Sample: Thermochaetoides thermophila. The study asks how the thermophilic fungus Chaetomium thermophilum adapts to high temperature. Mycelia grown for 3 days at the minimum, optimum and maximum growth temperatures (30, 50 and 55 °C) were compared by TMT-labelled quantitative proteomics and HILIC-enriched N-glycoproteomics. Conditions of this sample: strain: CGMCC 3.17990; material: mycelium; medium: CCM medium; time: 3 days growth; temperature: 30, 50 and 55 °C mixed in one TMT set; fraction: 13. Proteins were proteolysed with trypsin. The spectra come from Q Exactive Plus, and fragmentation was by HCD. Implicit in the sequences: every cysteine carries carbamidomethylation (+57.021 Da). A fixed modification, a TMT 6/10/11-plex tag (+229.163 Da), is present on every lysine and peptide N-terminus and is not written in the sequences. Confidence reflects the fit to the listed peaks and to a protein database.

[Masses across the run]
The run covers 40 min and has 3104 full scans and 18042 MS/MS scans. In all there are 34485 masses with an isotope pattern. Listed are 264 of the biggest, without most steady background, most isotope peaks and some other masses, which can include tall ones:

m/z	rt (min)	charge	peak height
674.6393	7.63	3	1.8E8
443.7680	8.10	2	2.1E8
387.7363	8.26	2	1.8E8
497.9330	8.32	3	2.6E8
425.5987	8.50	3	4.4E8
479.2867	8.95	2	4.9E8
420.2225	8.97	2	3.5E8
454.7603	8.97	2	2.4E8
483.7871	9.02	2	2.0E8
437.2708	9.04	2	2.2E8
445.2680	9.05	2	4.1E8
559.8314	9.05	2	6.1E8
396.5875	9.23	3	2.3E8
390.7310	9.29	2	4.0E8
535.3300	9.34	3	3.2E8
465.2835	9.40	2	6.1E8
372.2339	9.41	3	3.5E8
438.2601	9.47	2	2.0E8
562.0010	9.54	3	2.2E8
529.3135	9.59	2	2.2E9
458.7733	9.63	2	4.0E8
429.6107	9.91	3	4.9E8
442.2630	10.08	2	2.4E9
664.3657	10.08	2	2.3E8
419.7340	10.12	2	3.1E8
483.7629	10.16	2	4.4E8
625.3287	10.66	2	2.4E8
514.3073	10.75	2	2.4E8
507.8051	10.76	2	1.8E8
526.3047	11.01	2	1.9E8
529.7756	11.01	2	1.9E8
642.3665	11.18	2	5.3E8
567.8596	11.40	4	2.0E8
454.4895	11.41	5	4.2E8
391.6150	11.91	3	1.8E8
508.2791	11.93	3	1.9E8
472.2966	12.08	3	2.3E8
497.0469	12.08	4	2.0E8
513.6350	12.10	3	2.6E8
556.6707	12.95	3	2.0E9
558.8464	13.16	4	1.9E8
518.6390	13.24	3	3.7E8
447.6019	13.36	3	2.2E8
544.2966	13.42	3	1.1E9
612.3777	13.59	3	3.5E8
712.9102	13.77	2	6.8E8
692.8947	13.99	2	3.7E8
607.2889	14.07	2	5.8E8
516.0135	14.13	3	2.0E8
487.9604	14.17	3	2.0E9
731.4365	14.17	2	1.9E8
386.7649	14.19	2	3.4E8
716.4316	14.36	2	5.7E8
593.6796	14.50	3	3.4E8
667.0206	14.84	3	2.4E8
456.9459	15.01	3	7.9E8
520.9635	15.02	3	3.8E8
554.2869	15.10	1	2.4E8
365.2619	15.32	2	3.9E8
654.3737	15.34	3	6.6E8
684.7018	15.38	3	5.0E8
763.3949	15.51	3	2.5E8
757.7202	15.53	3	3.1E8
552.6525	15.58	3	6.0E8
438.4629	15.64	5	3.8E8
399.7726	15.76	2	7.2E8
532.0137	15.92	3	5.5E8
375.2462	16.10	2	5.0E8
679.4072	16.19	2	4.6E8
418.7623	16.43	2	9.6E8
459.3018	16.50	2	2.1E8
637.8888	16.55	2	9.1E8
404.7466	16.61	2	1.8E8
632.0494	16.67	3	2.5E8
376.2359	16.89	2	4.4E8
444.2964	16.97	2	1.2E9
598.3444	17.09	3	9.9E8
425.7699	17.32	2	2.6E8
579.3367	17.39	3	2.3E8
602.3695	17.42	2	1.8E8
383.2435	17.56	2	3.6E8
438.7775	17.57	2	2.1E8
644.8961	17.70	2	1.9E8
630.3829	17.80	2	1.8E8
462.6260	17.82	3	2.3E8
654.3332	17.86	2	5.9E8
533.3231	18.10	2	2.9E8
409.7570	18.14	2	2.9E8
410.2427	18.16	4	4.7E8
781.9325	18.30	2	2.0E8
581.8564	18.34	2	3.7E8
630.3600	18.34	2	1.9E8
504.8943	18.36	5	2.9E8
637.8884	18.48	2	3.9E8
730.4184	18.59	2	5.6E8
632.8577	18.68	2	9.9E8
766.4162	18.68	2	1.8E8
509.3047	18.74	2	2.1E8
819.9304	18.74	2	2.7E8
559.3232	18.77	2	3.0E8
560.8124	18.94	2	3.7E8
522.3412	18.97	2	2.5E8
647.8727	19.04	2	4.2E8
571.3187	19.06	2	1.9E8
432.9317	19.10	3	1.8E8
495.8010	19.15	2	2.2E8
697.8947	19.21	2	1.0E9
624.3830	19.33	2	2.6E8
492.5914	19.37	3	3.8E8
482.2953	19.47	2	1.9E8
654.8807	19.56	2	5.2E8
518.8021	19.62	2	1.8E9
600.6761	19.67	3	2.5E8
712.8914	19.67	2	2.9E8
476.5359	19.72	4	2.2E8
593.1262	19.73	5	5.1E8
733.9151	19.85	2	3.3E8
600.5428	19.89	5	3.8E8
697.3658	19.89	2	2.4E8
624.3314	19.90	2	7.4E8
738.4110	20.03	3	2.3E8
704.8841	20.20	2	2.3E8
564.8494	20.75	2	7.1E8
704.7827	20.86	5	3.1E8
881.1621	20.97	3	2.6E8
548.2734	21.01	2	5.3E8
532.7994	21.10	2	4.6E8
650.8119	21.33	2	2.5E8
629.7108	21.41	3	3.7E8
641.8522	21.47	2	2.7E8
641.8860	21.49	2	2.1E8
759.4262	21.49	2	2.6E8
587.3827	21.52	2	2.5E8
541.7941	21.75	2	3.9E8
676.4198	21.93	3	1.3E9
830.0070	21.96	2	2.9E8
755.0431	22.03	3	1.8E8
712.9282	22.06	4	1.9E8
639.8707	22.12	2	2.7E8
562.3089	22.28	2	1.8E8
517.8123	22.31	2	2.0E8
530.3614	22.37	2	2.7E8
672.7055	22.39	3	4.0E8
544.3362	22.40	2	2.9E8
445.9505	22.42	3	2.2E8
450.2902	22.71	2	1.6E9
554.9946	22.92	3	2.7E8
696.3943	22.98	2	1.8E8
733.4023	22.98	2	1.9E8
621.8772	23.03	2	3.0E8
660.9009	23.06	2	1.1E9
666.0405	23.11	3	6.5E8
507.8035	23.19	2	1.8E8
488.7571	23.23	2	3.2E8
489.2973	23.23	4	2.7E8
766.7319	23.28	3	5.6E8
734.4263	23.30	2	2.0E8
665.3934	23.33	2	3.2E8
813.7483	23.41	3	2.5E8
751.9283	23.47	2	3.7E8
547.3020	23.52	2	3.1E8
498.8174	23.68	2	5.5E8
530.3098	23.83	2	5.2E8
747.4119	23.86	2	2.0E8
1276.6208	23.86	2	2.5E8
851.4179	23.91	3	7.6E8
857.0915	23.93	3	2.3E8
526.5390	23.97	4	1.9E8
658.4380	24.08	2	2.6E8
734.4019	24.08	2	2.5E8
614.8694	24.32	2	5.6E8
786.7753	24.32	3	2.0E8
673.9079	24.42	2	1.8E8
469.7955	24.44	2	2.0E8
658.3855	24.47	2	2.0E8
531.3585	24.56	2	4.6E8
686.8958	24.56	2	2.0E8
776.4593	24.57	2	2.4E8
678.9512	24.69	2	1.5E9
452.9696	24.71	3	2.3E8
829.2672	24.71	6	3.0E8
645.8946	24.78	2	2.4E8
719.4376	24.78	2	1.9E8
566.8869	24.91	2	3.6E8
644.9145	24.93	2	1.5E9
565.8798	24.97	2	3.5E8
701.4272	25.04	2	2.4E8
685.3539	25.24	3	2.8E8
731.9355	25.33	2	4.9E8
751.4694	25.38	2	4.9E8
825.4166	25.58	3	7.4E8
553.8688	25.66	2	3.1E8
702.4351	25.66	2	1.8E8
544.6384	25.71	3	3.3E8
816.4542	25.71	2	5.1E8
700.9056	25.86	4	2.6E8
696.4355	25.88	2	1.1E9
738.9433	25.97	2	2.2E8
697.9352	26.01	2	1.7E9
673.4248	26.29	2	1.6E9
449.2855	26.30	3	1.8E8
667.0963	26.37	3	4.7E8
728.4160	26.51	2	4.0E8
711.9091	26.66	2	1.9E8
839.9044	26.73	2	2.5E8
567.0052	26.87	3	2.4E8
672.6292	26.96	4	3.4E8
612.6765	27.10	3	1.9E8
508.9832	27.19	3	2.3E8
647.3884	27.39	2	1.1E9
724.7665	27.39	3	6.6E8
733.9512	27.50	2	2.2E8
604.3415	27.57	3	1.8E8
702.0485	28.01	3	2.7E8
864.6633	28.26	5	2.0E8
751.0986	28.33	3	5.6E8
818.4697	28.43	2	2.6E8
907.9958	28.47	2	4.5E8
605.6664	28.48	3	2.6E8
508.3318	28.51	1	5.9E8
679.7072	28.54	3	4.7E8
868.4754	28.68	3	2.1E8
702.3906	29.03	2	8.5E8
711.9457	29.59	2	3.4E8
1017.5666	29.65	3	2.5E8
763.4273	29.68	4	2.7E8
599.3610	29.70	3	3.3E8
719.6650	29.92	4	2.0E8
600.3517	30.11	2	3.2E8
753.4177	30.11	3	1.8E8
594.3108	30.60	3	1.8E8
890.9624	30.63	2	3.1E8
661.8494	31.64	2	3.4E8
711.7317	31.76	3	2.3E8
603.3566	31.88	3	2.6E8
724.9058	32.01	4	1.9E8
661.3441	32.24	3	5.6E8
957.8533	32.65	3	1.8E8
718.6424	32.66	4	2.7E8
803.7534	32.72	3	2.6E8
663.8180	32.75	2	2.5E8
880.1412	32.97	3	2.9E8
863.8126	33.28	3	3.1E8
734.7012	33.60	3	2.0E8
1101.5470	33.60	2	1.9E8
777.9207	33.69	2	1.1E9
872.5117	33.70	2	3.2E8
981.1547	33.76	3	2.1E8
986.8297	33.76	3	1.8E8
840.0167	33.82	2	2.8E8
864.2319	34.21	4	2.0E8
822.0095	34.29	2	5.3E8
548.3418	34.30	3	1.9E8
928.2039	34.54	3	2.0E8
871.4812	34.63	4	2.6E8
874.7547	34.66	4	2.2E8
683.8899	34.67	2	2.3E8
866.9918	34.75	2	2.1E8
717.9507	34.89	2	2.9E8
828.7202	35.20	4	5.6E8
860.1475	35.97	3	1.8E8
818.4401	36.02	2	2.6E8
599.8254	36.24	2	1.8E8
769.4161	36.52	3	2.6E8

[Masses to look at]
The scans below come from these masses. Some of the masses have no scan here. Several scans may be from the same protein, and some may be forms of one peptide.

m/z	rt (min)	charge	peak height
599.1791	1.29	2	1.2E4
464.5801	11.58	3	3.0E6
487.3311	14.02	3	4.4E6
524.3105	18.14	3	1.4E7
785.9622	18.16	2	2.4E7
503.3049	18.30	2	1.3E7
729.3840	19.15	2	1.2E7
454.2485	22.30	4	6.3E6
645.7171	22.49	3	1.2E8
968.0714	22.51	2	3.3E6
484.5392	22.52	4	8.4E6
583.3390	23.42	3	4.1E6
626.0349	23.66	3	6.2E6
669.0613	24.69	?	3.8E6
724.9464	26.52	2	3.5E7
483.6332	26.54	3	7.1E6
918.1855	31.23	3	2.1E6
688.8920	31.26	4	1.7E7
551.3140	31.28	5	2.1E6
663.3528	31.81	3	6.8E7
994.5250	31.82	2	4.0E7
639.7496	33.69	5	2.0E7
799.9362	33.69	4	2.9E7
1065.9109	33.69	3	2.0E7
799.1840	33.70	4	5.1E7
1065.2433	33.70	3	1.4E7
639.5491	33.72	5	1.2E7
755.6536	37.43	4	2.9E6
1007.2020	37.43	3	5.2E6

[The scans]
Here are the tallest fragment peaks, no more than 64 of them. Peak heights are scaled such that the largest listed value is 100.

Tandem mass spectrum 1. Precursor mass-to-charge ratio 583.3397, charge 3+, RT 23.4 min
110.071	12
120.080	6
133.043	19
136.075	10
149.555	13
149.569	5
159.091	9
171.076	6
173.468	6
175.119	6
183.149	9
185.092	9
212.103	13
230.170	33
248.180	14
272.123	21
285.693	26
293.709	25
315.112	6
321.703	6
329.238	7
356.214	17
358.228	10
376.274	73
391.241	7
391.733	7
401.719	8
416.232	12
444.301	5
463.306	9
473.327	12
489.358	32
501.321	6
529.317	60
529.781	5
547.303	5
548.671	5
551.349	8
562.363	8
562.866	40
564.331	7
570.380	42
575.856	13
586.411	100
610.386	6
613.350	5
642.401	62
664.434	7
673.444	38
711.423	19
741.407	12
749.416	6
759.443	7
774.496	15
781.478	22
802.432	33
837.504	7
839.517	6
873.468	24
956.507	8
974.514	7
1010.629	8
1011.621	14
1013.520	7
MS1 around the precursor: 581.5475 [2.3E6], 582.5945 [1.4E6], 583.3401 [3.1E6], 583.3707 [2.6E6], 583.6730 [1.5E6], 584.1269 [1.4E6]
What each peak is: 133.043: imm. C(cam), 185.092: int(SP), 230.170: tag ion, 293.709: y3++, 376.274: y1, 416.232: b2, 489.358: y2, 501.321: a3, 529.317: b3, 586.411: y3, 642.401: b4, 673.444: y4, 774.496: y5, 802.432: b5, 873.468: b6, 956.507: b7-H2O, 974.514: b7
Best hit: DAIICATTSPLK (prob. 0.99)
Source protein: Rubisco LSMT substrate-binding domain-containing protein (CTHT_0050300, G0SCV0, Chaetomium thermophilum)

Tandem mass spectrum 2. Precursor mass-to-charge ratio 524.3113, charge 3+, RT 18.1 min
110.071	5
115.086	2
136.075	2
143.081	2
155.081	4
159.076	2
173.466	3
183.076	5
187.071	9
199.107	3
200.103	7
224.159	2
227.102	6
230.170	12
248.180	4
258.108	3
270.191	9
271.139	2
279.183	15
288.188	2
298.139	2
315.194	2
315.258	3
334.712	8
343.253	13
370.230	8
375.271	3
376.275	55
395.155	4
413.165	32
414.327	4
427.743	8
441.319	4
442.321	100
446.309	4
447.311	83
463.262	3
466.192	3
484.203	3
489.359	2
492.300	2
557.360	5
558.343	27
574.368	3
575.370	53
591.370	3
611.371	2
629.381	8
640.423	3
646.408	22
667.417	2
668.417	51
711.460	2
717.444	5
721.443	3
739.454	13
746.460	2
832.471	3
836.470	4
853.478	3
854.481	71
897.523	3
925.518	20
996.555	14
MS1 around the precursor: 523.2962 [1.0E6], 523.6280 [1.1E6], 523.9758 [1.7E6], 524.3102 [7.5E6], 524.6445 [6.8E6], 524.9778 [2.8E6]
What each peak is: 115.086: int(AA-CO), 143.081: int(AA), 159.076: int(AD-CO), 187.071: int(AD), 199.107: int(PE-CO), 200.103: int(AQ), 224.159: y2++, 227.102: int(PE), 230.170: tag ion, 258.108: int(ADA), 271.139: int(AAQ), 288.188: y3++, 298.139: int(PEA), 315.194: y4-NH3++, 315.258: a1, 343.253: b1, 376.275: y1, 413.165: int(PEAD), 414.327: a2, 442.321: b2, 447.311: y2, 484.203: int(PEADA), 557.360: y3-H2O, 558.343: y3-NH3, 575.370: y3, 629.381: y4-NH3, 640.423: a4, 646.408: y4, 668.417: b4, 711.460: a5, 717.444: y5, 721.443: b5-H2O, 739.454: b5, 832.471: y6, 836.470: b6-H2O, 854.481: b6, 897.523: a7, 925.518: b7, 996.555: b8
Best hit: LVPEADAAQAK (prob. 0.99)
Source protein: Putative phosphate metabolism protein (CTHT_0037950, G0S887, Chaetomium thermophilum)

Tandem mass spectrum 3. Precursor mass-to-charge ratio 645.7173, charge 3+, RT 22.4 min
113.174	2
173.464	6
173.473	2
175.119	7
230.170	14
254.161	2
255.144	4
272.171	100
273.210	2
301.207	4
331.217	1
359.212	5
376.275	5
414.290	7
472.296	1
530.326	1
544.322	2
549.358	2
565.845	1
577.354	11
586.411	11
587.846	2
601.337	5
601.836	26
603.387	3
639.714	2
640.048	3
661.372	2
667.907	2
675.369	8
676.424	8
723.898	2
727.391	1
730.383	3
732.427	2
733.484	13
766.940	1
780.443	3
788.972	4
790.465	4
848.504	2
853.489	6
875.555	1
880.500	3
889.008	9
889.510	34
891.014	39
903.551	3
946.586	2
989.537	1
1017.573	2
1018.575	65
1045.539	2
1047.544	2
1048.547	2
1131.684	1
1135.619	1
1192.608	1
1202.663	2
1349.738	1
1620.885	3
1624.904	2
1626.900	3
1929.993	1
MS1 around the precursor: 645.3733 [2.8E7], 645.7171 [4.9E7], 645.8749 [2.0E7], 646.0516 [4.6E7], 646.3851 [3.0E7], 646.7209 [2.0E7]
What each peak is: 230.170: tag ion, 331.217: a1, 359.212: b1, 376.275: y1, 472.296: b2, 544.322: b5++, 586.411: y3, 601.337: b3, 601.836: b6++, 603.387: y6++, 639.714: p-H2O+++, 640.048: p-NH3+++, 667.907: y7++, 675.369: b7++, 723.898: b8++, 730.383: b4, 732.427: y8++, 733.484: y4, 780.443: b9++, 788.972: y9++, 848.504: y5, 1202.663: b6, 1349.738: b7
Best hit: ELEEKDFPLK (prob. 0.99)
Source protein: Saccharopine dehydrogenase [NAD(+), L-lysine-forming] (CTHT_0060440, G0SF14, Chaetomium thermophilum)

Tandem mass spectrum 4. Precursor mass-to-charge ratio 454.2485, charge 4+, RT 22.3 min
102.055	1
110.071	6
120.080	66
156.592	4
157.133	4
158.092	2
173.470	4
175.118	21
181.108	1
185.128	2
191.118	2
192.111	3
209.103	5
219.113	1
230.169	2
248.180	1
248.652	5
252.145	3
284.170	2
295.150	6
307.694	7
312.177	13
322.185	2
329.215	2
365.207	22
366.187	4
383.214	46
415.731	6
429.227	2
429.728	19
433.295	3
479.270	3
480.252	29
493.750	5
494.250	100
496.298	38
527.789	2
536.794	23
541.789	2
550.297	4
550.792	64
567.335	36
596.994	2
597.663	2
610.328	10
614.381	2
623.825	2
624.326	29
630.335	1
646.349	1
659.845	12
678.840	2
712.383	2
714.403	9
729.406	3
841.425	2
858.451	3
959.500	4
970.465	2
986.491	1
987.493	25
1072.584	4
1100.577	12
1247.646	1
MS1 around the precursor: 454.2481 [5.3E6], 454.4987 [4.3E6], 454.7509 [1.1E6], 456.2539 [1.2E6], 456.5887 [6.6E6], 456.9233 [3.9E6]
What each peak is: 102.055: imm. E, 110.071: imm. H, 120.080: imm. F, 156.592: y2++, 157.133: int(AL-CO), 158.092: y1-NH3, 175.118: y1, 181.108: int(AH-CO), 185.128: int(AL), 191.118: int(FA-CO), 192.111: y3++, 209.103: int(AH), 219.113: int(FA), 230.169: tag ion, 248.652: y4++, 284.170: y5++, 295.150: y2-NH3, 307.694: b3++, 312.177: y2, 322.185: int(LAH), 365.207: b4++, 366.187: y3-NH3, 383.214: y3, 429.728: b5++, 479.270: y4-NH3, 494.250: b6++, 496.298: y4, 541.789: b7-H2O++, 550.792: b7++, 567.335: y5, 614.381: b3, 624.326: b8++, 659.845: b9++, 712.383: b4-NH3, 714.403: y6, 729.406: b4, 841.425: b5-NH3, 858.451: b5, 959.500: a6, 970.465: b6-NH3, 987.493: b6, 1072.584: a7, 1100.577: b7, 1247.646: b8
Best hit: RLDDEELFALAHR (prob. 0.99)
Source protein: Rubisco LSMT substrate-binding domain-containing protein (CTHT_0050300, G0SCV0, Chaetomium thermophilum)

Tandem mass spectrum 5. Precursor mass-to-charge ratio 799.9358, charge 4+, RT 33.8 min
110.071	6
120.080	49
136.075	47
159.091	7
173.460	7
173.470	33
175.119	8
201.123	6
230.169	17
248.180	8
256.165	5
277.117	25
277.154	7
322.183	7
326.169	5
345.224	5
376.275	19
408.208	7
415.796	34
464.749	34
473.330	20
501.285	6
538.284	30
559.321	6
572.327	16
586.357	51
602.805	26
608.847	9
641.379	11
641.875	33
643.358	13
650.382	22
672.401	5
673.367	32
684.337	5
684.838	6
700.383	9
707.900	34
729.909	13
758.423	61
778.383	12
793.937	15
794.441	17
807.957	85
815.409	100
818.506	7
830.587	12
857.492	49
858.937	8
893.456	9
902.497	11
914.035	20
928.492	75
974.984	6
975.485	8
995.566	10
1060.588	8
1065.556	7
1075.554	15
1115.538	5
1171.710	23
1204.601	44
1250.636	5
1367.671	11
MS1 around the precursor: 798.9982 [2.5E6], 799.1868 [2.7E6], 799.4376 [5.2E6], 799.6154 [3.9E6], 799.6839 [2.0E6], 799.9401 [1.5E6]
What each peak is: 120.080: imm. F, 136.075: imm. Y, 201.123: int(VT), 230.169: tag ion, 277.117: int(FE), 277.154: int(YL), 376.275: y1, 415.796: y3++, 473.330: y2, 501.285: b3, 572.327: b4, 586.357: y6++, 641.379: y7-H2O++, 641.875: y7-NH3++, 643.358: b5, 650.382: y7++, 700.383: b6, 707.900: y8++, 758.423: y9++, 807.957: y10++, 815.409: b7, 830.587: y3, 857.492: y11++, 914.035: y12++, 928.492: b8, 995.566: y13++, 1075.554: b9, 1171.710: y6, 1204.601: b10, 1367.671: b11
Best hit: AAEAAGDLFEYLVVTDQPEDKPK as its M+3 isotope (prob. 0.99)
Source protein: Uncharacterized protein (CTHT_0024800, G0S5M5, Chaetomium thermophilum)

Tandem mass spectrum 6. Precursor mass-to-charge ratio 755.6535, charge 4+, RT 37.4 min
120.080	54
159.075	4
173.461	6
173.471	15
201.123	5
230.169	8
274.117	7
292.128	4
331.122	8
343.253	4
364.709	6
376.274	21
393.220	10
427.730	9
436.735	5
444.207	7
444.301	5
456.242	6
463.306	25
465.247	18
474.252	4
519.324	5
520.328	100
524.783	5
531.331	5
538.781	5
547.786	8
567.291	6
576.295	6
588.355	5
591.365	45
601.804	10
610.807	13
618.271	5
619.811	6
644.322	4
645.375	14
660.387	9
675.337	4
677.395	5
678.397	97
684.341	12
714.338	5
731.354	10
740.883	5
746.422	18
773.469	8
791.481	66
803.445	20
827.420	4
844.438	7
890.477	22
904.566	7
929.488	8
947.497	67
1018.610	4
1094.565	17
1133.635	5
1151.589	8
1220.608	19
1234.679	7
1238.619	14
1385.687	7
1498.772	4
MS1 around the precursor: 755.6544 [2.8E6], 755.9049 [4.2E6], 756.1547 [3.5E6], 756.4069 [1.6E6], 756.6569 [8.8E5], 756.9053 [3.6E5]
What each peak is: 120.080: imm. F, 159.075: int(GT), 201.123: int(LS), 230.169: tag ion, 274.117: int(SGF-H2O), 292.128: int(SGF), 331.122: int(TDN), 343.253: b1, 376.274: y1, 444.207: int(LTDN), 444.301: b2, 456.242: int(DNIL), 463.306: y2, 520.328: y3, 531.331: b3, 588.355: b4, 591.365: y4, 645.375: b5, 660.387: y5-H2O, 678.397: y5, 746.422: b6, 773.469: y6-H2O, 791.481: y6, 803.445: b7, 890.477: b8, 904.566: y7, 929.488: b9-H2O, 947.497: b9, 1018.610: y8, 1094.565: b10, 1133.635: y9, 1151.589: b11, 1220.608: b12-H2O, 1234.679: y10, 1238.619: b12, 1385.687: b13, 1498.772: b14
Best hit: ITSGGTGSGFGSFLSSLTDNILSAGSK (prob. 0.99)
Source protein: Uncharacterized protein (CTHT_0060540, G0SF23, Chaetomium thermophilum)

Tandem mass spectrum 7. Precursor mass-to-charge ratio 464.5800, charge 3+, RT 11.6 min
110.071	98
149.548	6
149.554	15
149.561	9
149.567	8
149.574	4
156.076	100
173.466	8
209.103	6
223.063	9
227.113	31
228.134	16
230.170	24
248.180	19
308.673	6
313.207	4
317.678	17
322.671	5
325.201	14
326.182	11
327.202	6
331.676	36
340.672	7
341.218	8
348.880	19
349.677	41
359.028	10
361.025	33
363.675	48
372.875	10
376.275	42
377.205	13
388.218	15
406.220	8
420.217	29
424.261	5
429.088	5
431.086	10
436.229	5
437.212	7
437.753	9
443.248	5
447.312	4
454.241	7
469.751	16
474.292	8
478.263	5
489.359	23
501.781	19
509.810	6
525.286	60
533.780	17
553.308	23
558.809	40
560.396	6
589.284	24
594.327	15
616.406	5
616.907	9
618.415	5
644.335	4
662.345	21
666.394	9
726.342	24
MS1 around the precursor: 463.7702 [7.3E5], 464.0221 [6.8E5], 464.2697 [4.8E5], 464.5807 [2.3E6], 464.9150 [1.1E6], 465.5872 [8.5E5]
What each peak is: 110.071: imm. H, 156.076: y1, 209.103: y2-H2O, 227.113: y2, 228.134: int(VQ), 230.170: tag ion, 326.182: y3, 327.202: int(VQV), 341.218: int(LVQ), 363.675: b4++, 377.205: b1, 420.217: b5++, 436.229: y4-H2O, 437.212: y4-NH3, 443.248: p-CH4SO+++, 454.241: y4, 469.751: b6++, 525.286: b3-CH4SO, 533.780: b7++, 553.308: y5, 589.284: b3, 662.345: b4-CH4SO, 666.394: y6, 726.342: b4
Best hit: M[+15.9949]PDHLVQVAH (prob. 0.99)
Source protein: Uncharacterized protein (CTHT_0024800, G0S5M5, Chaetomium thermophilum)

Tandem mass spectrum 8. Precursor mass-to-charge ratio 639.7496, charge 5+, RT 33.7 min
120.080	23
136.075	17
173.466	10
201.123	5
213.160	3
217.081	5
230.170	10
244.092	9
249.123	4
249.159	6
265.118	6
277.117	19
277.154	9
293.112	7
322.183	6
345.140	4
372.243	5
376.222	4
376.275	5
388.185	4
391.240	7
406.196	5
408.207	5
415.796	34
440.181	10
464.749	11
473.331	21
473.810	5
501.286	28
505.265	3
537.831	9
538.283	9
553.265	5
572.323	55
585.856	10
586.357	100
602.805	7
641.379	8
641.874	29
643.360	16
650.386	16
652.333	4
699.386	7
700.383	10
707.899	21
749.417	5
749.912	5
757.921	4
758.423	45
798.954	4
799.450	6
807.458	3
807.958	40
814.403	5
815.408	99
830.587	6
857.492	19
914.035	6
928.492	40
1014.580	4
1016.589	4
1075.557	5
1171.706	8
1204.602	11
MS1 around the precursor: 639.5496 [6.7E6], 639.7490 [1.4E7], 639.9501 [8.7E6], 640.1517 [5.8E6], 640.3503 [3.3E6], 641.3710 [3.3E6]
What each peak is: 120.080: imm. F, 136.075: imm. Y, 201.123: int(VT), 213.160: int(LV), 217.081: int(TD), 230.170: tag ion, 244.092: int(DQ), 249.123: int(FE-CO), 249.159: int(YL-CO), 265.118: int(EY-CO), 277.117: int(FE), 277.154: int(YL), 293.112: int(EY), 345.140: int(TDQ), 372.243: b2, 376.222: int(YLV), 376.275: y1, 388.185: int(EYL-H2O), 391.240: y6+++, 406.196: int(EYL), 415.796: y3++, 440.181: int(FEY), 473.331: y2, 501.286: b3, 505.265: int(EYLV), 537.831: y5++, 553.265: int(LFEY), 572.323: b4, 586.357: y6++, 641.379: y7-H2O++, 641.874: y7-NH3++, 643.360: b5, 650.386: y7++, 699.386: y8-NH3++, 700.383: b6, 707.899: y8++, 749.417: y9-H2O++, 749.912: y9-NH3++, 758.423: y9++, 798.954: y10-H2O++, 799.450: y10-NH3++, 807.958: y10++, 815.408: b7, 830.587: y3, 857.492: y11++, 914.035: y12++, 928.492: b8, 1075.557: b9, 1171.706: y6, 1204.602: b10
Best hit: AAEAAGDLFEYLVVTDQPEDKPK as its M+1 isotope (prob. 0.99)
Source protein: Uncharacterized protein (CTHT_0024800, G0S5M5, Chaetomium thermophilum)

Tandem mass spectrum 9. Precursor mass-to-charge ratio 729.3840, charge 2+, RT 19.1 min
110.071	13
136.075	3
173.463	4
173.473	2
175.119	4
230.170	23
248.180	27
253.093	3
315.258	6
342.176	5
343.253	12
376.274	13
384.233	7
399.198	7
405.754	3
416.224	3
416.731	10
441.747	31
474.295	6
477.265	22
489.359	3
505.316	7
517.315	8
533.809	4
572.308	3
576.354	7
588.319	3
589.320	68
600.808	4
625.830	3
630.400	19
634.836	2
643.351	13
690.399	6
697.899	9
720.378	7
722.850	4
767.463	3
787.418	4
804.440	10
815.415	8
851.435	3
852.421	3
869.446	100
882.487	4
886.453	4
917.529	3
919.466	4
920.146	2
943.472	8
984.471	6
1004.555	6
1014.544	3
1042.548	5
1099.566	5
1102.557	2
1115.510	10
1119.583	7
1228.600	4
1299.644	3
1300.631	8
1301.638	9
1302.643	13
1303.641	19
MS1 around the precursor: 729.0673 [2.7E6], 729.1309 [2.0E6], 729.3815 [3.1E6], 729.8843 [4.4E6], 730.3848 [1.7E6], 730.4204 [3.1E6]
What each peak is: 175.119: y1, 230.170: tag ion, 315.258: a1, 342.176: y3-NH3, 343.253: b1, 399.198: y4-NH3, 416.224: y4, 474.295: b2, 572.308: y6, 589.320: b3, 643.351: y7, 720.378: p-H2O++, 787.418: a5, 815.415: b5, 851.435: y9-H2O, 852.421: y9-NH3, 869.446: y9, 886.453: b6, 943.472: b7, 984.471: y10, 1014.544: a8, 1042.548: b8, 1099.566: b9, 1115.510: y11
Best hit: LMDPEAGVGPSR (prob. 0.99)
Source protein: Putative phosphate metabolism protein (CTHT_0037950, G0S887, Chaetomium thermophilum)

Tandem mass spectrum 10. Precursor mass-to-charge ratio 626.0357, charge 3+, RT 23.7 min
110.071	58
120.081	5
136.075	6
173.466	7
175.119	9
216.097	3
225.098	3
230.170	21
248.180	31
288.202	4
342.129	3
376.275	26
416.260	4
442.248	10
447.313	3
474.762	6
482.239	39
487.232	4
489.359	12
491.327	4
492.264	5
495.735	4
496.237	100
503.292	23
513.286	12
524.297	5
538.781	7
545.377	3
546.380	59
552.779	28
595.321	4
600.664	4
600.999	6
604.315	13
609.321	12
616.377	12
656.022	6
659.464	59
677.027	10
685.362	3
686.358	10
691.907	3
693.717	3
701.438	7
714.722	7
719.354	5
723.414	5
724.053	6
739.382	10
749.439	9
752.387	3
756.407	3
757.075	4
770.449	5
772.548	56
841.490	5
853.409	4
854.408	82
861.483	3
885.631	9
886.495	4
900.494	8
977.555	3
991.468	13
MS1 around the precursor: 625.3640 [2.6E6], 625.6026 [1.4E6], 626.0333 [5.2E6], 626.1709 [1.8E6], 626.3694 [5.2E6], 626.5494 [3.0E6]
What each peak is: 110.071: imm. H, 230.170: tag ion, 342.129: int(PED), 376.275: y1, 442.248: b2, 487.232: b7-H2O++, 489.359: y2, 496.237: b7++, 513.286: b3, 546.380: y3, 552.779: b8++, 609.321: b9++, 659.464: y4, 685.362: b11-H2O++, 739.382: b5, 772.548: y5, 854.408: b6, 885.631: y6, 991.468: b7
Best hit: PDAPEDHIIIGLK (prob. 0.99)
Source protein: Saccharopine dehydrogenase [NAD(+), L-lysine-forming] (CTHT_0060440, G0SF14, Chaetomium thermophilum)

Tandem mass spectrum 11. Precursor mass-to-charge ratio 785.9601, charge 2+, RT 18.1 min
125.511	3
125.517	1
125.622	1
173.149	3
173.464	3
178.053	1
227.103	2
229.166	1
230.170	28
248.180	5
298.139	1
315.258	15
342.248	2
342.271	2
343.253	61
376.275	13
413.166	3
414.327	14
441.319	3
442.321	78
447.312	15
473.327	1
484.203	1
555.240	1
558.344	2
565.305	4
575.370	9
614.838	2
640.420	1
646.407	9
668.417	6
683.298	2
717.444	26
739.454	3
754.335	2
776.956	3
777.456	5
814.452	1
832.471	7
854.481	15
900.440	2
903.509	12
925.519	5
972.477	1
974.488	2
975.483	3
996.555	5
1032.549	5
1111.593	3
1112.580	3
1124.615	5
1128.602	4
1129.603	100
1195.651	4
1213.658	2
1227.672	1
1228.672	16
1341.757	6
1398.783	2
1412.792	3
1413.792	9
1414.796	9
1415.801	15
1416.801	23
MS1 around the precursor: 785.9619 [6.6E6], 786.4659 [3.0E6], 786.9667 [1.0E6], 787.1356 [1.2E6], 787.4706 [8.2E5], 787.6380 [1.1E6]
Same neutral mass as scan 2, at another charge and at about the same time. Shared peaks include that scan's b7, b8, y1, y2, y3, y4, y5 and y6.
What each peak is: 227.103: int(PE), 230.170: tag ion, 298.139: int(PEA), 315.258: a1, 343.253: b1, 376.275: y1, 413.166: int(PEAD), 414.327: a2, 442.321: b2, 447.312: y2, 484.203: int(PEADA), 555.240: int(PEADAA), 558.344: y3-NH3, 565.305: y9++, 575.370: y3, 614.838: y10++, 640.420: a4, 646.407: y4, 668.417: b4, 717.444: y5, 739.454: b5, 776.956: p-H2O++, 777.456: p-NH3++, 832.471: y6, 854.481: b6, 903.509: y7, 925.519: b7, 996.555: b8, 1032.549: y8, 1111.593: y9-H2O, 1112.580: y9-NH3, 1124.615: b9, 1129.603: y9, 1195.651: b10, 1228.672: y10
Best hit: LVPEADAAQAK (prob. 0.99)
Source protein: Putative phosphate metabolism protein (CTHT_0037950, G0S887, Chaetomium thermophilum)

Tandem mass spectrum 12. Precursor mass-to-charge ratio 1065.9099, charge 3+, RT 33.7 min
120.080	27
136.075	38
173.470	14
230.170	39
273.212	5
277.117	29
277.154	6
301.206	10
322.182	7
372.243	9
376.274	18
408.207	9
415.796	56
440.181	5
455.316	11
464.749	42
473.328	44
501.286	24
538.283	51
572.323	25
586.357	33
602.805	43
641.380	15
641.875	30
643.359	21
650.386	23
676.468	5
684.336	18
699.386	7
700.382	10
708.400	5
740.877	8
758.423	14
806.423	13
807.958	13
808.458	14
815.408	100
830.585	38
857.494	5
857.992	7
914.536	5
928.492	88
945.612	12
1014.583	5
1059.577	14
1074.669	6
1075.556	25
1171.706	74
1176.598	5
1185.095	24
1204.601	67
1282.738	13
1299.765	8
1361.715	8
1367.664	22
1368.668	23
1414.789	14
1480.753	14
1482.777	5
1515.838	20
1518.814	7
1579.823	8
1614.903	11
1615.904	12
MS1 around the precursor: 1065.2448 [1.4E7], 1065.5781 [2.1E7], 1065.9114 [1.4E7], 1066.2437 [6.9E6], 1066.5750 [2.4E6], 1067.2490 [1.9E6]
What each peak is: 120.080: imm. F, 136.075: imm. Y, 230.170: tag ion, 273.212: a1, 277.117: int(FE), 277.154: int(YL), 301.206: b1, 372.243: b2, 376.274: y1, 415.796: y3++, 440.181: int(FEY), 455.316: y2-H2O, 473.328: y2, 501.286: b3, 572.323: b4, 586.357: y6++, 641.380: y7-H2O++, 641.875: y7-NH3++, 643.359: b5, 650.386: y7++, 699.386: y8-NH3++, 700.382: b6, 758.423: y9++, 807.958: y10++, 808.458: y10++ 13C, 815.408: b7, 830.585: y3, 857.494: y11++, 857.992: y11++ 13C, 928.492: b8, 945.612: y4, 1059.577: p-NH3+++, 1075.556: b9, 1171.706: y6, 1204.601: b10, 1282.738: y7-NH3, 1299.765: y7, 1367.664: b11, 1368.668: b11 13C, 1414.789: y8, 1480.753: b12, 1515.838: y9, 1579.823: b13, 1614.903: y10, 1615.904: y10 13C
Best hit: AAEAAGDLFEYLVVTDQPEDKPK as its M+2 isotope (prob. 0.99)
Source protein: Uncharacterized protein (CTHT_0024800, G0S5M5, Chaetomium thermophilum)

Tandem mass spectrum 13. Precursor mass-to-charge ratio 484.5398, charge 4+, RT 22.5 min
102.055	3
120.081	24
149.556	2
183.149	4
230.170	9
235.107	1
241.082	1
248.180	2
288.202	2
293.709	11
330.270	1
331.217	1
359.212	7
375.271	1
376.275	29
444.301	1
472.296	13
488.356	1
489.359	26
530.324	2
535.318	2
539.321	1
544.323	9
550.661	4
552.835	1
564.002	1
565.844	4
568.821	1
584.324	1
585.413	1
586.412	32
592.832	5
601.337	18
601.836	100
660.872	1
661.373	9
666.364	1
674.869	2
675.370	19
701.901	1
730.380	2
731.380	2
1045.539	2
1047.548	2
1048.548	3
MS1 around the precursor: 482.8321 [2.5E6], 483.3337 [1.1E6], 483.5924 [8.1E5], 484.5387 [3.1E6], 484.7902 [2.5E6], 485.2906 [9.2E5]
Same neutral mass as scan 3, at another charge and at about the same time. The peaks in common include that scan's b2, b3, b4, b5++, b6++, b7++, y1 and y3.
What each peak is: 102.055: imm. E, 120.081: imm. F, 230.170: tag ion, 293.709: y3++, 331.217: a1, 359.212: b1, 376.275: y1, 444.301: a2, 472.296: b2, 489.359: y2, 535.318: b5-H2O++, 544.323: b5++, 586.412: y3, 592.832: b6-H2O++, 601.337: b3, 601.836: b6++, 666.364: b7-H2O++, 675.370: b7++, 730.380: b4, 731.380: int(EEKD)
Best hit: ELEEKDFPLK (prob. 0.99)
Source protein: Saccharopine dehydrogenase [NAD(+), L-lysine-forming] (CTHT_0060440, G0SF14, Chaetomium thermophilum)

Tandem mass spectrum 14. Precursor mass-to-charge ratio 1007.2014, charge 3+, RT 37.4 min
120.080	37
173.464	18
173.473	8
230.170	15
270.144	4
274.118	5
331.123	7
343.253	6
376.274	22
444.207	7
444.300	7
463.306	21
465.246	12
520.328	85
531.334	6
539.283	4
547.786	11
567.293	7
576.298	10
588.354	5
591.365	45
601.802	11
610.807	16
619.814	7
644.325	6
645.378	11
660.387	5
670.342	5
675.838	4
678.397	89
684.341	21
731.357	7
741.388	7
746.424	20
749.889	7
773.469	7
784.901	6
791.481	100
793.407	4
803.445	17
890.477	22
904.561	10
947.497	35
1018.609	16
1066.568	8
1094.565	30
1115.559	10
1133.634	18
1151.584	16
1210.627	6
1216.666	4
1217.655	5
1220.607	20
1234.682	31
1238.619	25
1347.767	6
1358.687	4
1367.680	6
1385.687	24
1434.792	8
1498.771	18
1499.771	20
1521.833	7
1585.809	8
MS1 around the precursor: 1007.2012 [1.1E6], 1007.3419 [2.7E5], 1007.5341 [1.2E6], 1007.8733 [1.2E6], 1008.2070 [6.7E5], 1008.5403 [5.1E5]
The same neutral mass as scan 6, at another charge and at about the same time. Shared peaks include that scan's y3, y4, y5, y6, y7, y8, y9 and y10.
What each peak is: 120.080: imm. F, 230.170: tag ion, 331.123: int(TDN), 343.253: b1, 376.274: y1, 444.207: int(LTDN), 444.300: b2, 463.306: y2, 520.328: y3, 531.334: b3, 588.354: b4, 591.365: y4, 645.378: b5, 660.387: y5-H2O, 678.397: y5, 746.424: b6, 773.469: y6-H2O, 791.481: y6, 803.445: b7, 890.477: b8, 904.561: y7, 947.497: b9, 1018.609: y8, 1066.568: a10, 1094.565: b10, 1133.634: y9, 1151.584: b11, 1210.627: a12, 1216.666: y10-H2O, 1217.655: y10-NH3, 1220.607: b12-H2O, 1234.682: y10, 1238.619: b12, 1347.767: y11, 1367.680: b13-H2O, 1385.687: b13, 1434.792: y12, 1498.771: b14, 1499.771: b14 13C, 1521.833: y13, 1585.809: b15
Best hit: ITSGGTGSGFGSFLSSLTDNILSAGSK (prob. 0.99)
Source protein: Uncharacterized protein (CTHT_0060540, G0SF23, Chaetomium thermophilum)

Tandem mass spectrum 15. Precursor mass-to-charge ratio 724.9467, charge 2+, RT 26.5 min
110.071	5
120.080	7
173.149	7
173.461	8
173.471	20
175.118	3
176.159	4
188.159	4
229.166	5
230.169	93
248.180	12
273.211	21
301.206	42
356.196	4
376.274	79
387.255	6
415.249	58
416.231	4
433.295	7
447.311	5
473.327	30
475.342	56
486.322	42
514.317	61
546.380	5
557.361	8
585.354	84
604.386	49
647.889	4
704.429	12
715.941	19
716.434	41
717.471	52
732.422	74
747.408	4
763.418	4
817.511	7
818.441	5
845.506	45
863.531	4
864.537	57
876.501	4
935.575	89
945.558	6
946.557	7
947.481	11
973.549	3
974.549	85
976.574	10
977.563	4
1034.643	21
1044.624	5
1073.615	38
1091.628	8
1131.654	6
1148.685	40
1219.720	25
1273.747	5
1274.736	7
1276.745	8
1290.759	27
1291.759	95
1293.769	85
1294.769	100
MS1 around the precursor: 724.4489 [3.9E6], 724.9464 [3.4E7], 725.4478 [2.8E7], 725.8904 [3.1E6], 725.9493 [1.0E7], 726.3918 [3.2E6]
What each peak is: 120.080: imm. F, 230.169: tag ion, 273.211: a1, 301.206: b1, 376.274: y1, 387.255: a2, 415.249: b2, 475.342: y2, 486.322: a3, 514.317: b3, 557.361: a4, 585.354: b4, 604.386: y3, 704.429: a5, 715.941: p-H2O++, 716.434: p-NH3++, 717.471: y4, 732.422: b5, 817.511: a6, 845.506: b6, 864.537: y5, 935.575: y6, 946.557: a7, 974.549: b7, 1034.643: y7, 1073.615: b8, 1131.654: y8-NH3, 1148.685: y8
Best hit: ANVAFLEVK (prob. 0.99)
Source protein: Uncharacterized protein (CTHT_0024800, G0S5M5, Chaetomium thermophilum)

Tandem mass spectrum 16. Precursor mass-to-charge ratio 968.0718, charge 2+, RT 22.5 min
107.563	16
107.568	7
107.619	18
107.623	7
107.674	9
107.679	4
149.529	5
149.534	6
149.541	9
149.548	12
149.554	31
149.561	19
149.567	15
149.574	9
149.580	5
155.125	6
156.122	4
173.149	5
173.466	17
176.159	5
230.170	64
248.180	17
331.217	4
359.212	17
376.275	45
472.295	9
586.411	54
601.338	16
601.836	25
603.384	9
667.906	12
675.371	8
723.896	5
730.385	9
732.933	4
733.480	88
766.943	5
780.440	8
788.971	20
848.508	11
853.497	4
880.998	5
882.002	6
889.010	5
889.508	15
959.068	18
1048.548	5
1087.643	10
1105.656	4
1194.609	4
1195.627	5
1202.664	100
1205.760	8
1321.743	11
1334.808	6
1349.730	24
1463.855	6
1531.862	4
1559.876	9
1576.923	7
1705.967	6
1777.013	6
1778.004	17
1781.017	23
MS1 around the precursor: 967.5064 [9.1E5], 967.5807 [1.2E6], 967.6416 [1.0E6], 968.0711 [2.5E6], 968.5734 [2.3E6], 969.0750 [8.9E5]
Same neutral mass as scan 3, in a different charge state and at about the same time. Recurring here: scan 3's b9++, y1, y3, y4, y5, y6++, y7++ and y9++.
What each peak is: 230.170: tag ion, 331.217: a1, 359.212: b1, 376.275: y1, 472.295: b2, 586.411: y3, 601.338: b3, 601.836: b6++, 603.384: y6++, 667.906: y7++, 675.371: b7++, 723.896: b8++, 730.385: b4, 733.480: y4, 780.440: b9++, 788.971: y9++, 848.508: y5, 959.068: p-H2O++, 1087.643: b5, 1202.664: b6, 1205.760: y6, 1321.743: a7, 1334.808: y7, 1349.730: b7, 1463.855: y8, 1559.876: b9, 1576.923: y9
Best hit: ELEEKDFPLK (prob. 0.99)
Source protein: Saccharopine dehydrogenase [NAD(+), L-lysine-forming] (CTHT_0060440, G0SF14, Chaetomium thermophilum)

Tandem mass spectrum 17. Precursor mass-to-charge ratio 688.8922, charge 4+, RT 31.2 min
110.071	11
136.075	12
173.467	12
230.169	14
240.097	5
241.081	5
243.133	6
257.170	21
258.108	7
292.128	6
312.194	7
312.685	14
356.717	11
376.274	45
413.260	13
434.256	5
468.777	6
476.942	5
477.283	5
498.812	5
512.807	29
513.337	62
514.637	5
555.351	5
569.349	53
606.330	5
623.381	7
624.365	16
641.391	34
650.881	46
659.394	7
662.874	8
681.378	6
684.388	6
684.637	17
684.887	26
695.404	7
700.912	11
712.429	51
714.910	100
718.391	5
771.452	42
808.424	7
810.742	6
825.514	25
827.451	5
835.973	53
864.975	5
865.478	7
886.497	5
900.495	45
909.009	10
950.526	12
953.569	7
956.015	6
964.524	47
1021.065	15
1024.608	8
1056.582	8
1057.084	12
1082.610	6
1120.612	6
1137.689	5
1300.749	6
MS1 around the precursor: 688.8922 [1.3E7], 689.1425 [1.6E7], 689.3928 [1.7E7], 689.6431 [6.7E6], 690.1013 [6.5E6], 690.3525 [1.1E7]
What each peak is: 110.071: imm. H, 136.075: imm. Y, 230.169: tag ion, 240.097: int(EQ-H2O), 243.133: int(LE), 257.170: y2++, 258.108: int(EQ), 292.128: int(YQ), 312.194: int(PTL), 312.685: y3-NH3++, 356.717: y4++, 376.274: y1, 413.260: b5++, 468.777: y6-NH3++, 512.807: b7++, 513.337: y2, 569.349: b8++, 606.330: y8++, 623.381: y3-H2O, 624.365: y3-NH3, 641.391: y3, 650.881: b9++, 662.874: y9++, 684.388: p-H2O++++, 684.637: p-NH3++++, 684.887: p-NH3++++ 13C, 695.404: y4-NH3, 712.429: y4, 714.910: b10++, 718.391: y10-NH3++, 771.452: b11++, 825.514: b5, 835.973: b12++, 864.975: y12++, 865.478: y12++ 13C, 900.495: b13++, 953.569: y6, 956.015: b14-NH3++, 964.524: b14++, 1021.065: b15++, 1024.608: b7, 1056.582: b16++, 1057.084: b16++ 13C, 1082.610: y7, 1120.612: b17++, 1137.689: b8, 1300.749: b9
Best hit: RPTLQAQLYQLEEQLAQHK (prob. 0.98)
Source protein: YAG7-like dimerisation domain-containing protein (CTHT_0006480, G0RYF2, Chaetomium thermophilum)

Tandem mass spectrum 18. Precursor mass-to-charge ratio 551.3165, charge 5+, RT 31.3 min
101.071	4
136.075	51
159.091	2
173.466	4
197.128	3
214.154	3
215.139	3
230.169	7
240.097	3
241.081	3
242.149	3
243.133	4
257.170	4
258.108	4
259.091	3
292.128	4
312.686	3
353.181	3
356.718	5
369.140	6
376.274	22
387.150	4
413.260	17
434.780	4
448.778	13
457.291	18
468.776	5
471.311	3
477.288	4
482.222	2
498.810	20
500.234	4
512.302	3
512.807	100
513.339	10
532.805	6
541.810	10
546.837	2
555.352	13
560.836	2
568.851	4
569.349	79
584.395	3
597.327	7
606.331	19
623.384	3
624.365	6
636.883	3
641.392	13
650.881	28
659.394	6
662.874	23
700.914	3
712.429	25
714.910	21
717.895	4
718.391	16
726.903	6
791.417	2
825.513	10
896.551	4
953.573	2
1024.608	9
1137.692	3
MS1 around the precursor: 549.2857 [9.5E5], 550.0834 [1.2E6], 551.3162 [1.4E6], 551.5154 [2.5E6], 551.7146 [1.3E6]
The same neutral mass as scan 17, at another charge and at about the same time. Shared peaks include that scan's y2, y2++, y3, y4, y4++, y6, y8++ and y9++.
What each peak is: 101.071: imm. Q, 136.075: imm. Y, 197.128: int(TL-H2O), 214.154: int(LQ-CO), 215.139: int(TL), 230.169: tag ion, 240.097: int(EQ-H2O), 241.081: int(EE-H2O), 242.149: int(LQ), 243.133: int(LE), 257.170: y2++, 258.108: int(EQ), 259.091: int(EE), 292.128: int(YQ), 312.686: y3-NH3++, 356.718: y4++, 369.140: int(EEQ-H2O), 376.274: y1, 387.150: int(EEQ), 413.260: b5++, 448.778: b6++, 468.776: y6-NH3++, 477.288: y6++, 500.234: int(QLEE), 512.807: b7++, 513.339: y2, 532.805: y7-H2O++, 541.810: y7++, 560.836: b8-NH3++, 569.349: b8++, 597.327: y8-H2O++, 606.331: y8++, 623.384: y3-H2O, 624.365: y3-NH3, 641.392: y3, 650.881: b9++, 662.874: y9++, 712.429: y4, 714.910: b10++, 717.895: y10-H2O++, 718.391: y10-NH3++, 726.903: y10++, 825.513: b5, 896.551: b6, 953.573: y6, 1024.608: b7, 1137.692: b8
Best hit: RPTLQAQLYQLEEQLAQHK (prob. 0.99)
Source protein: YAG7-like dimerisation domain-containing protein (CTHT_0006480, G0RYF2, Chaetomium thermophilum)

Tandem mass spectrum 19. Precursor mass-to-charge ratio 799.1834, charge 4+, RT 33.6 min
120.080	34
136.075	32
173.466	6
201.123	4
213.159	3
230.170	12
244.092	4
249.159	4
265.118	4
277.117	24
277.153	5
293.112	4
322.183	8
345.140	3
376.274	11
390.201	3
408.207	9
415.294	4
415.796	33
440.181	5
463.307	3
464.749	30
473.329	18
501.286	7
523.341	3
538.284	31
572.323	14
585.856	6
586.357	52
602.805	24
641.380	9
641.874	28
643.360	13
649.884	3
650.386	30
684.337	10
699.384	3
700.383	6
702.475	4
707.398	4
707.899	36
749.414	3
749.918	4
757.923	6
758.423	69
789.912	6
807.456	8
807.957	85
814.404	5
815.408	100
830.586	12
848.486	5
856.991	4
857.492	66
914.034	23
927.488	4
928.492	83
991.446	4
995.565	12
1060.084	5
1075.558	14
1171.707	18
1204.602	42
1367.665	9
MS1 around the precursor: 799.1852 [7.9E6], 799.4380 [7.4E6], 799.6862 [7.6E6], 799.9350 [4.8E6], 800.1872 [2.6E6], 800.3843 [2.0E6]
What each peak is: 120.080: imm. F, 136.075: imm. Y, 201.123: int(VT), 213.159: int(LV), 230.170: tag ion, 244.092: int(DQ), 249.159: int(YL-CO), 265.118: int(EY-CO), 277.117: int(FE), 277.153: int(YL), 293.112: int(EY), 345.140: int(TDQ), 376.274: y1, 390.201: int(LFE), 415.796: y3++, 440.181: int(FEY), 473.329: y2, 501.286: b3, 572.323: b4, 586.357: y6++, 641.380: y7-H2O++, 641.874: y7-NH3++, 643.360: b5, 650.386: y7++, 699.384: y8-NH3++, 700.383: b6, 707.899: y8++, 749.414: y9-H2O++, 749.918: y9-H2O++ 13C, 758.423: y9++, 807.957: y10++, 815.408: b7, 830.586: y3, 848.486: y11-H2O++, 857.492: y11++, 914.034: y12++, 928.492: b8, 995.565: y13++, 1060.084: y14++, 1075.558: b9, 1171.707: y6, 1204.602: b10, 1367.665: b11
Best hit: AAEAAGDLFEYLVVTDQPEDKPK (prob. 0.99)
Source protein: Uncharacterized protein (CTHT_0024800, G0S5M5, Chaetomium thermophilum)

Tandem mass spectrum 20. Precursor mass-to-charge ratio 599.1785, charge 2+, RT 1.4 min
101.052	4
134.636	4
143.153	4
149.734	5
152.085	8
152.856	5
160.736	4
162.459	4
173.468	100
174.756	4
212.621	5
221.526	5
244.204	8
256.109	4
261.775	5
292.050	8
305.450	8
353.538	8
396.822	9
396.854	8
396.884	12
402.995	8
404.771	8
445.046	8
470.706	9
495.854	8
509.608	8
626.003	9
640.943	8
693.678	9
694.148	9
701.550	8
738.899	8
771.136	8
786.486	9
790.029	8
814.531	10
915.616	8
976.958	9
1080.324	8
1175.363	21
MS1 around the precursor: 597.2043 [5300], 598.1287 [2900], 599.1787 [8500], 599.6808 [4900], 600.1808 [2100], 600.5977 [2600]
What each peak is: none made
Best hit: no peptide assigned

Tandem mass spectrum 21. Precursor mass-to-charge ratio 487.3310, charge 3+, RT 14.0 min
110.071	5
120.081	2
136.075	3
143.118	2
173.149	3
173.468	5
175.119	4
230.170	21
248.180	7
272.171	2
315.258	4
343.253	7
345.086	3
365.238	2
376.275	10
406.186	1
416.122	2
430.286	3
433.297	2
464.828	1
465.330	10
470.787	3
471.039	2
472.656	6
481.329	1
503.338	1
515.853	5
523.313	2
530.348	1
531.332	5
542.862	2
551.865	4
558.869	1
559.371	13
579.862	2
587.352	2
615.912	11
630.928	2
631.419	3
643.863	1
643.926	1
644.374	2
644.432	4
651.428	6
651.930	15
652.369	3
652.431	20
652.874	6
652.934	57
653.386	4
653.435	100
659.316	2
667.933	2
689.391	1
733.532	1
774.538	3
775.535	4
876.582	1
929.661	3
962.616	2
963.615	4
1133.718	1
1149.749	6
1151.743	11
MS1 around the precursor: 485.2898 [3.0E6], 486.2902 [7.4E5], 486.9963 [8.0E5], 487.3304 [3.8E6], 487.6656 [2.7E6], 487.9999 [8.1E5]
What each peak is: 230.170: tag ion, 315.258: a1, 343.253: b1, 376.275: y1, 430.286: b2, 465.330: y4++, 481.329: p-H2O+++, 503.338: a3, 515.853: y5++, 531.332: b3, 542.862: b6++, 559.371: y6++, 733.532: y2, 929.661: y4
Best hit: LSTPVKK (prob. 0.98)
Source protein: Calcium-transporting ATPase (CTHT_0049840, G0SBD2, Chaetomium thermophilum)

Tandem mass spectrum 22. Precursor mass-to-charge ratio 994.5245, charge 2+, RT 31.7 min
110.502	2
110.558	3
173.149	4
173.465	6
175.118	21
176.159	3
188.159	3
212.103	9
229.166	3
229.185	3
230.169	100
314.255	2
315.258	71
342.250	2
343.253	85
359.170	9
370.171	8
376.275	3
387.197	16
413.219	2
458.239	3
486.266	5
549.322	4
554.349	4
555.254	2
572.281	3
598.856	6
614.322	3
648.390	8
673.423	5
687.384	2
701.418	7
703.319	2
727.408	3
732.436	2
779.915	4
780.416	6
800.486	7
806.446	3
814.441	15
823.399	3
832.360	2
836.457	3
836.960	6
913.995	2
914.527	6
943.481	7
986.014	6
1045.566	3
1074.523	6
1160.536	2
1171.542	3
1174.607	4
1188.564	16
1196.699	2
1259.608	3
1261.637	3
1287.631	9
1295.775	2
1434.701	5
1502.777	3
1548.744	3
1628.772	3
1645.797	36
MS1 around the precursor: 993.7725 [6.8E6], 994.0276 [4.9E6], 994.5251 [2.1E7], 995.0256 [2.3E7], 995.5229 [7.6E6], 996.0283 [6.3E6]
What each peak is: 175.118: y1, 212.103: int(PN), 230.169: tag ion, 315.258: a1, 343.253: b1, 359.170: int(PNF), 370.171: y3-NH3, 387.197: y3, 458.239: int(PNFV), 486.266: y4, 554.349: b3, 572.281: int(PNFVN), 614.322: y5, 673.423: a4, 701.418: b4, 703.319: int(PNFVNM), 727.408: y6, 800.486: b5, 814.441: y7, 823.399: y14++, 914.527: b6, 943.481: y8, 986.014: p-NH3++, 1045.566: b7, 1074.523: y9, 1171.542: y10-NH3, 1174.607: b8, 1188.564: y10, 1261.637: b9, 1287.631: y11, 1434.701: y12, 1502.777: b11, 1548.744: y13, 1628.772: y14-NH3, 1645.797: y14
Best hit: IPNFVNMESLQVPDR (prob. 0.99)
Source protein: Saccharopine dehydrogenase [NAD(+), L-lysine-forming] (CTHT_0060440, G0SF14, Chaetomium thermophilum)

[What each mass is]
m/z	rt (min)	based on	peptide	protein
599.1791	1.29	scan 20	unknown	-
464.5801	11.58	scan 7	M[+15.9949]PDHLVQVAH	Uncharacterized protein (G0S5M5)
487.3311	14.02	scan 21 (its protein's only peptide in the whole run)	LSTPVKK	Calcium-transporting ATPase (G0SBD2) (rests on one peptide)
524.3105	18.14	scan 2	LVPEADAAQAK	Putative phosphate metabolism protein (G0S887)
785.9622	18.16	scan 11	LVPEADAAQAK	Putative phosphate metabolism protein (G0S887)
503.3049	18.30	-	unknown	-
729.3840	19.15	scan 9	LMDPEAGVGPSR	Putative phosphate metabolism protein (G0S887)
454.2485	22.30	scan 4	RLDDEELFALAHR	Rubisco LSMT substrate-binding domain-containing protein (G0SCV0)
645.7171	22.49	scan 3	ELEEKDFPLK	Saccharopine dehydrogenase [NAD(+), L-lysine-forming] (G0SF14)
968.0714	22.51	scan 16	ELEEKDFPLK	Saccharopine dehydrogenase [NAD(+), L-lysine-forming] (G0SF14)
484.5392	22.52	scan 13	ELEEKDFPLK	Saccharopine dehydrogenase [NAD(+), L-lysine-forming] (G0SF14)
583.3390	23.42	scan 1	DAIICATTSPLK	Rubisco LSMT substrate-binding domain-containing protein (G0SCV0)
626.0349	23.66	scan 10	PDAPEDHIIIGLK	Saccharopine dehydrogenase [NAD(+), L-lysine-forming] (G0SF14)
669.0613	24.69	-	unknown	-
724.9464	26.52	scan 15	ANVAFLEVK	Uncharacterized protein (G0S5M5)
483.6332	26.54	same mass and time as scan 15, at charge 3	ANVAFLEVK	Uncharacterized protein (G0S5M5)
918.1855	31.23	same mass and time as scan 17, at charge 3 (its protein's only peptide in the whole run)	RPTLQAQLYQLEEQLAQHK	YAG7-like dimerisation domain-containing protein (G0RYF2) (rests on one peptide)
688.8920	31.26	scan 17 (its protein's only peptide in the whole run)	RPTLQAQLYQLEEQLAQHK	YAG7-like dimerisation domain-containing protein (G0RYF2) (rests on one peptide)
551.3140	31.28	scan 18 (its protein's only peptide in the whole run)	RPTLQAQLYQLEEQLAQHK	YAG7-like dimerisation domain-containing protein (G0RYF2) (rests on one peptide)
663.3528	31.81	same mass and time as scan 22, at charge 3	IPNFVNMESLQVPDR	Saccharopine dehydrogenase [NAD(+), L-lysine-forming] (G0SF14)
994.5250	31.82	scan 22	IPNFVNMESLQVPDR	Saccharopine dehydrogenase [NAD(+), L-lysine-forming] (G0SF14)
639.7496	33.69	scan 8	AAEAAGDLFEYLVVTDQPEDKPK as its M+1 isotope	Uncharacterized protein (G0S5M5)
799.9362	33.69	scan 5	AAEAAGDLFEYLVVTDQPEDKPK as its M+3 isotope	Uncharacterized protein (G0S5M5)
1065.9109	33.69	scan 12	AAEAAGDLFEYLVVTDQPEDKPK as its M+2 isotope	Uncharacterized protein (G0S5M5)
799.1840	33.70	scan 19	AAEAAGDLFEYLVVTDQPEDKPK	Uncharacterized protein (G0S5M5)
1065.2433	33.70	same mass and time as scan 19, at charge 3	AAEAAGDLFEYLVVTDQPEDKPK	Uncharacterized protein (G0S5M5)
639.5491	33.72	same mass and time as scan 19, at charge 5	AAEAAGDLFEYLVVTDQPEDKPK	Uncharacterized protein (G0S5M5)
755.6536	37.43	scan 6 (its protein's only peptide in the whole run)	ITSGGTGSGFGSFLSSLTDNILSAGSK	Uncharacterized protein (G0SF23) (rests on one peptide)
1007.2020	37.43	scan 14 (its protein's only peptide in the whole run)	ITSGGTGSGFGSFLSSLTDNILSAGSK	Uncharacterized protein (G0SF23) (rests on one peptide)

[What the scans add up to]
- Scans 1 and 4: 2 peptides of Rubisco LSMT substrate-binding domain-containing protein (CTHT_0050300, G0SCV0, Chaetomium thermophilum). These scans cover residues 49-60 and 170-182 of its 463 residues.
- Scans 2, 9 and 11: 2 peptides of Putative phosphate metabolism protein (CTHT_0037950, G0S887, Chaetomium thermophilum). These scans cover residues 321-331 and 716-727 of its 874 residues.
- Scans 3, 10, 13, 16 and 22: 3 peptides of Saccharopine dehydrogenase [NAD(+), L-lysine-forming] (CTHT_0060440, G0SF14, Chaetomium thermophilum). These scans cover residues 65-87 and 273-287 of its 392 residues.
- Scans 5, 7, 8, 12, 15 and 19: 3 peptides of Uncharacterized protein (CTHT_0024800, G0S5M5, Chaetomium thermophilum). These scans cover residues 169-177, 301-323 and 359-368 of its 447 residues.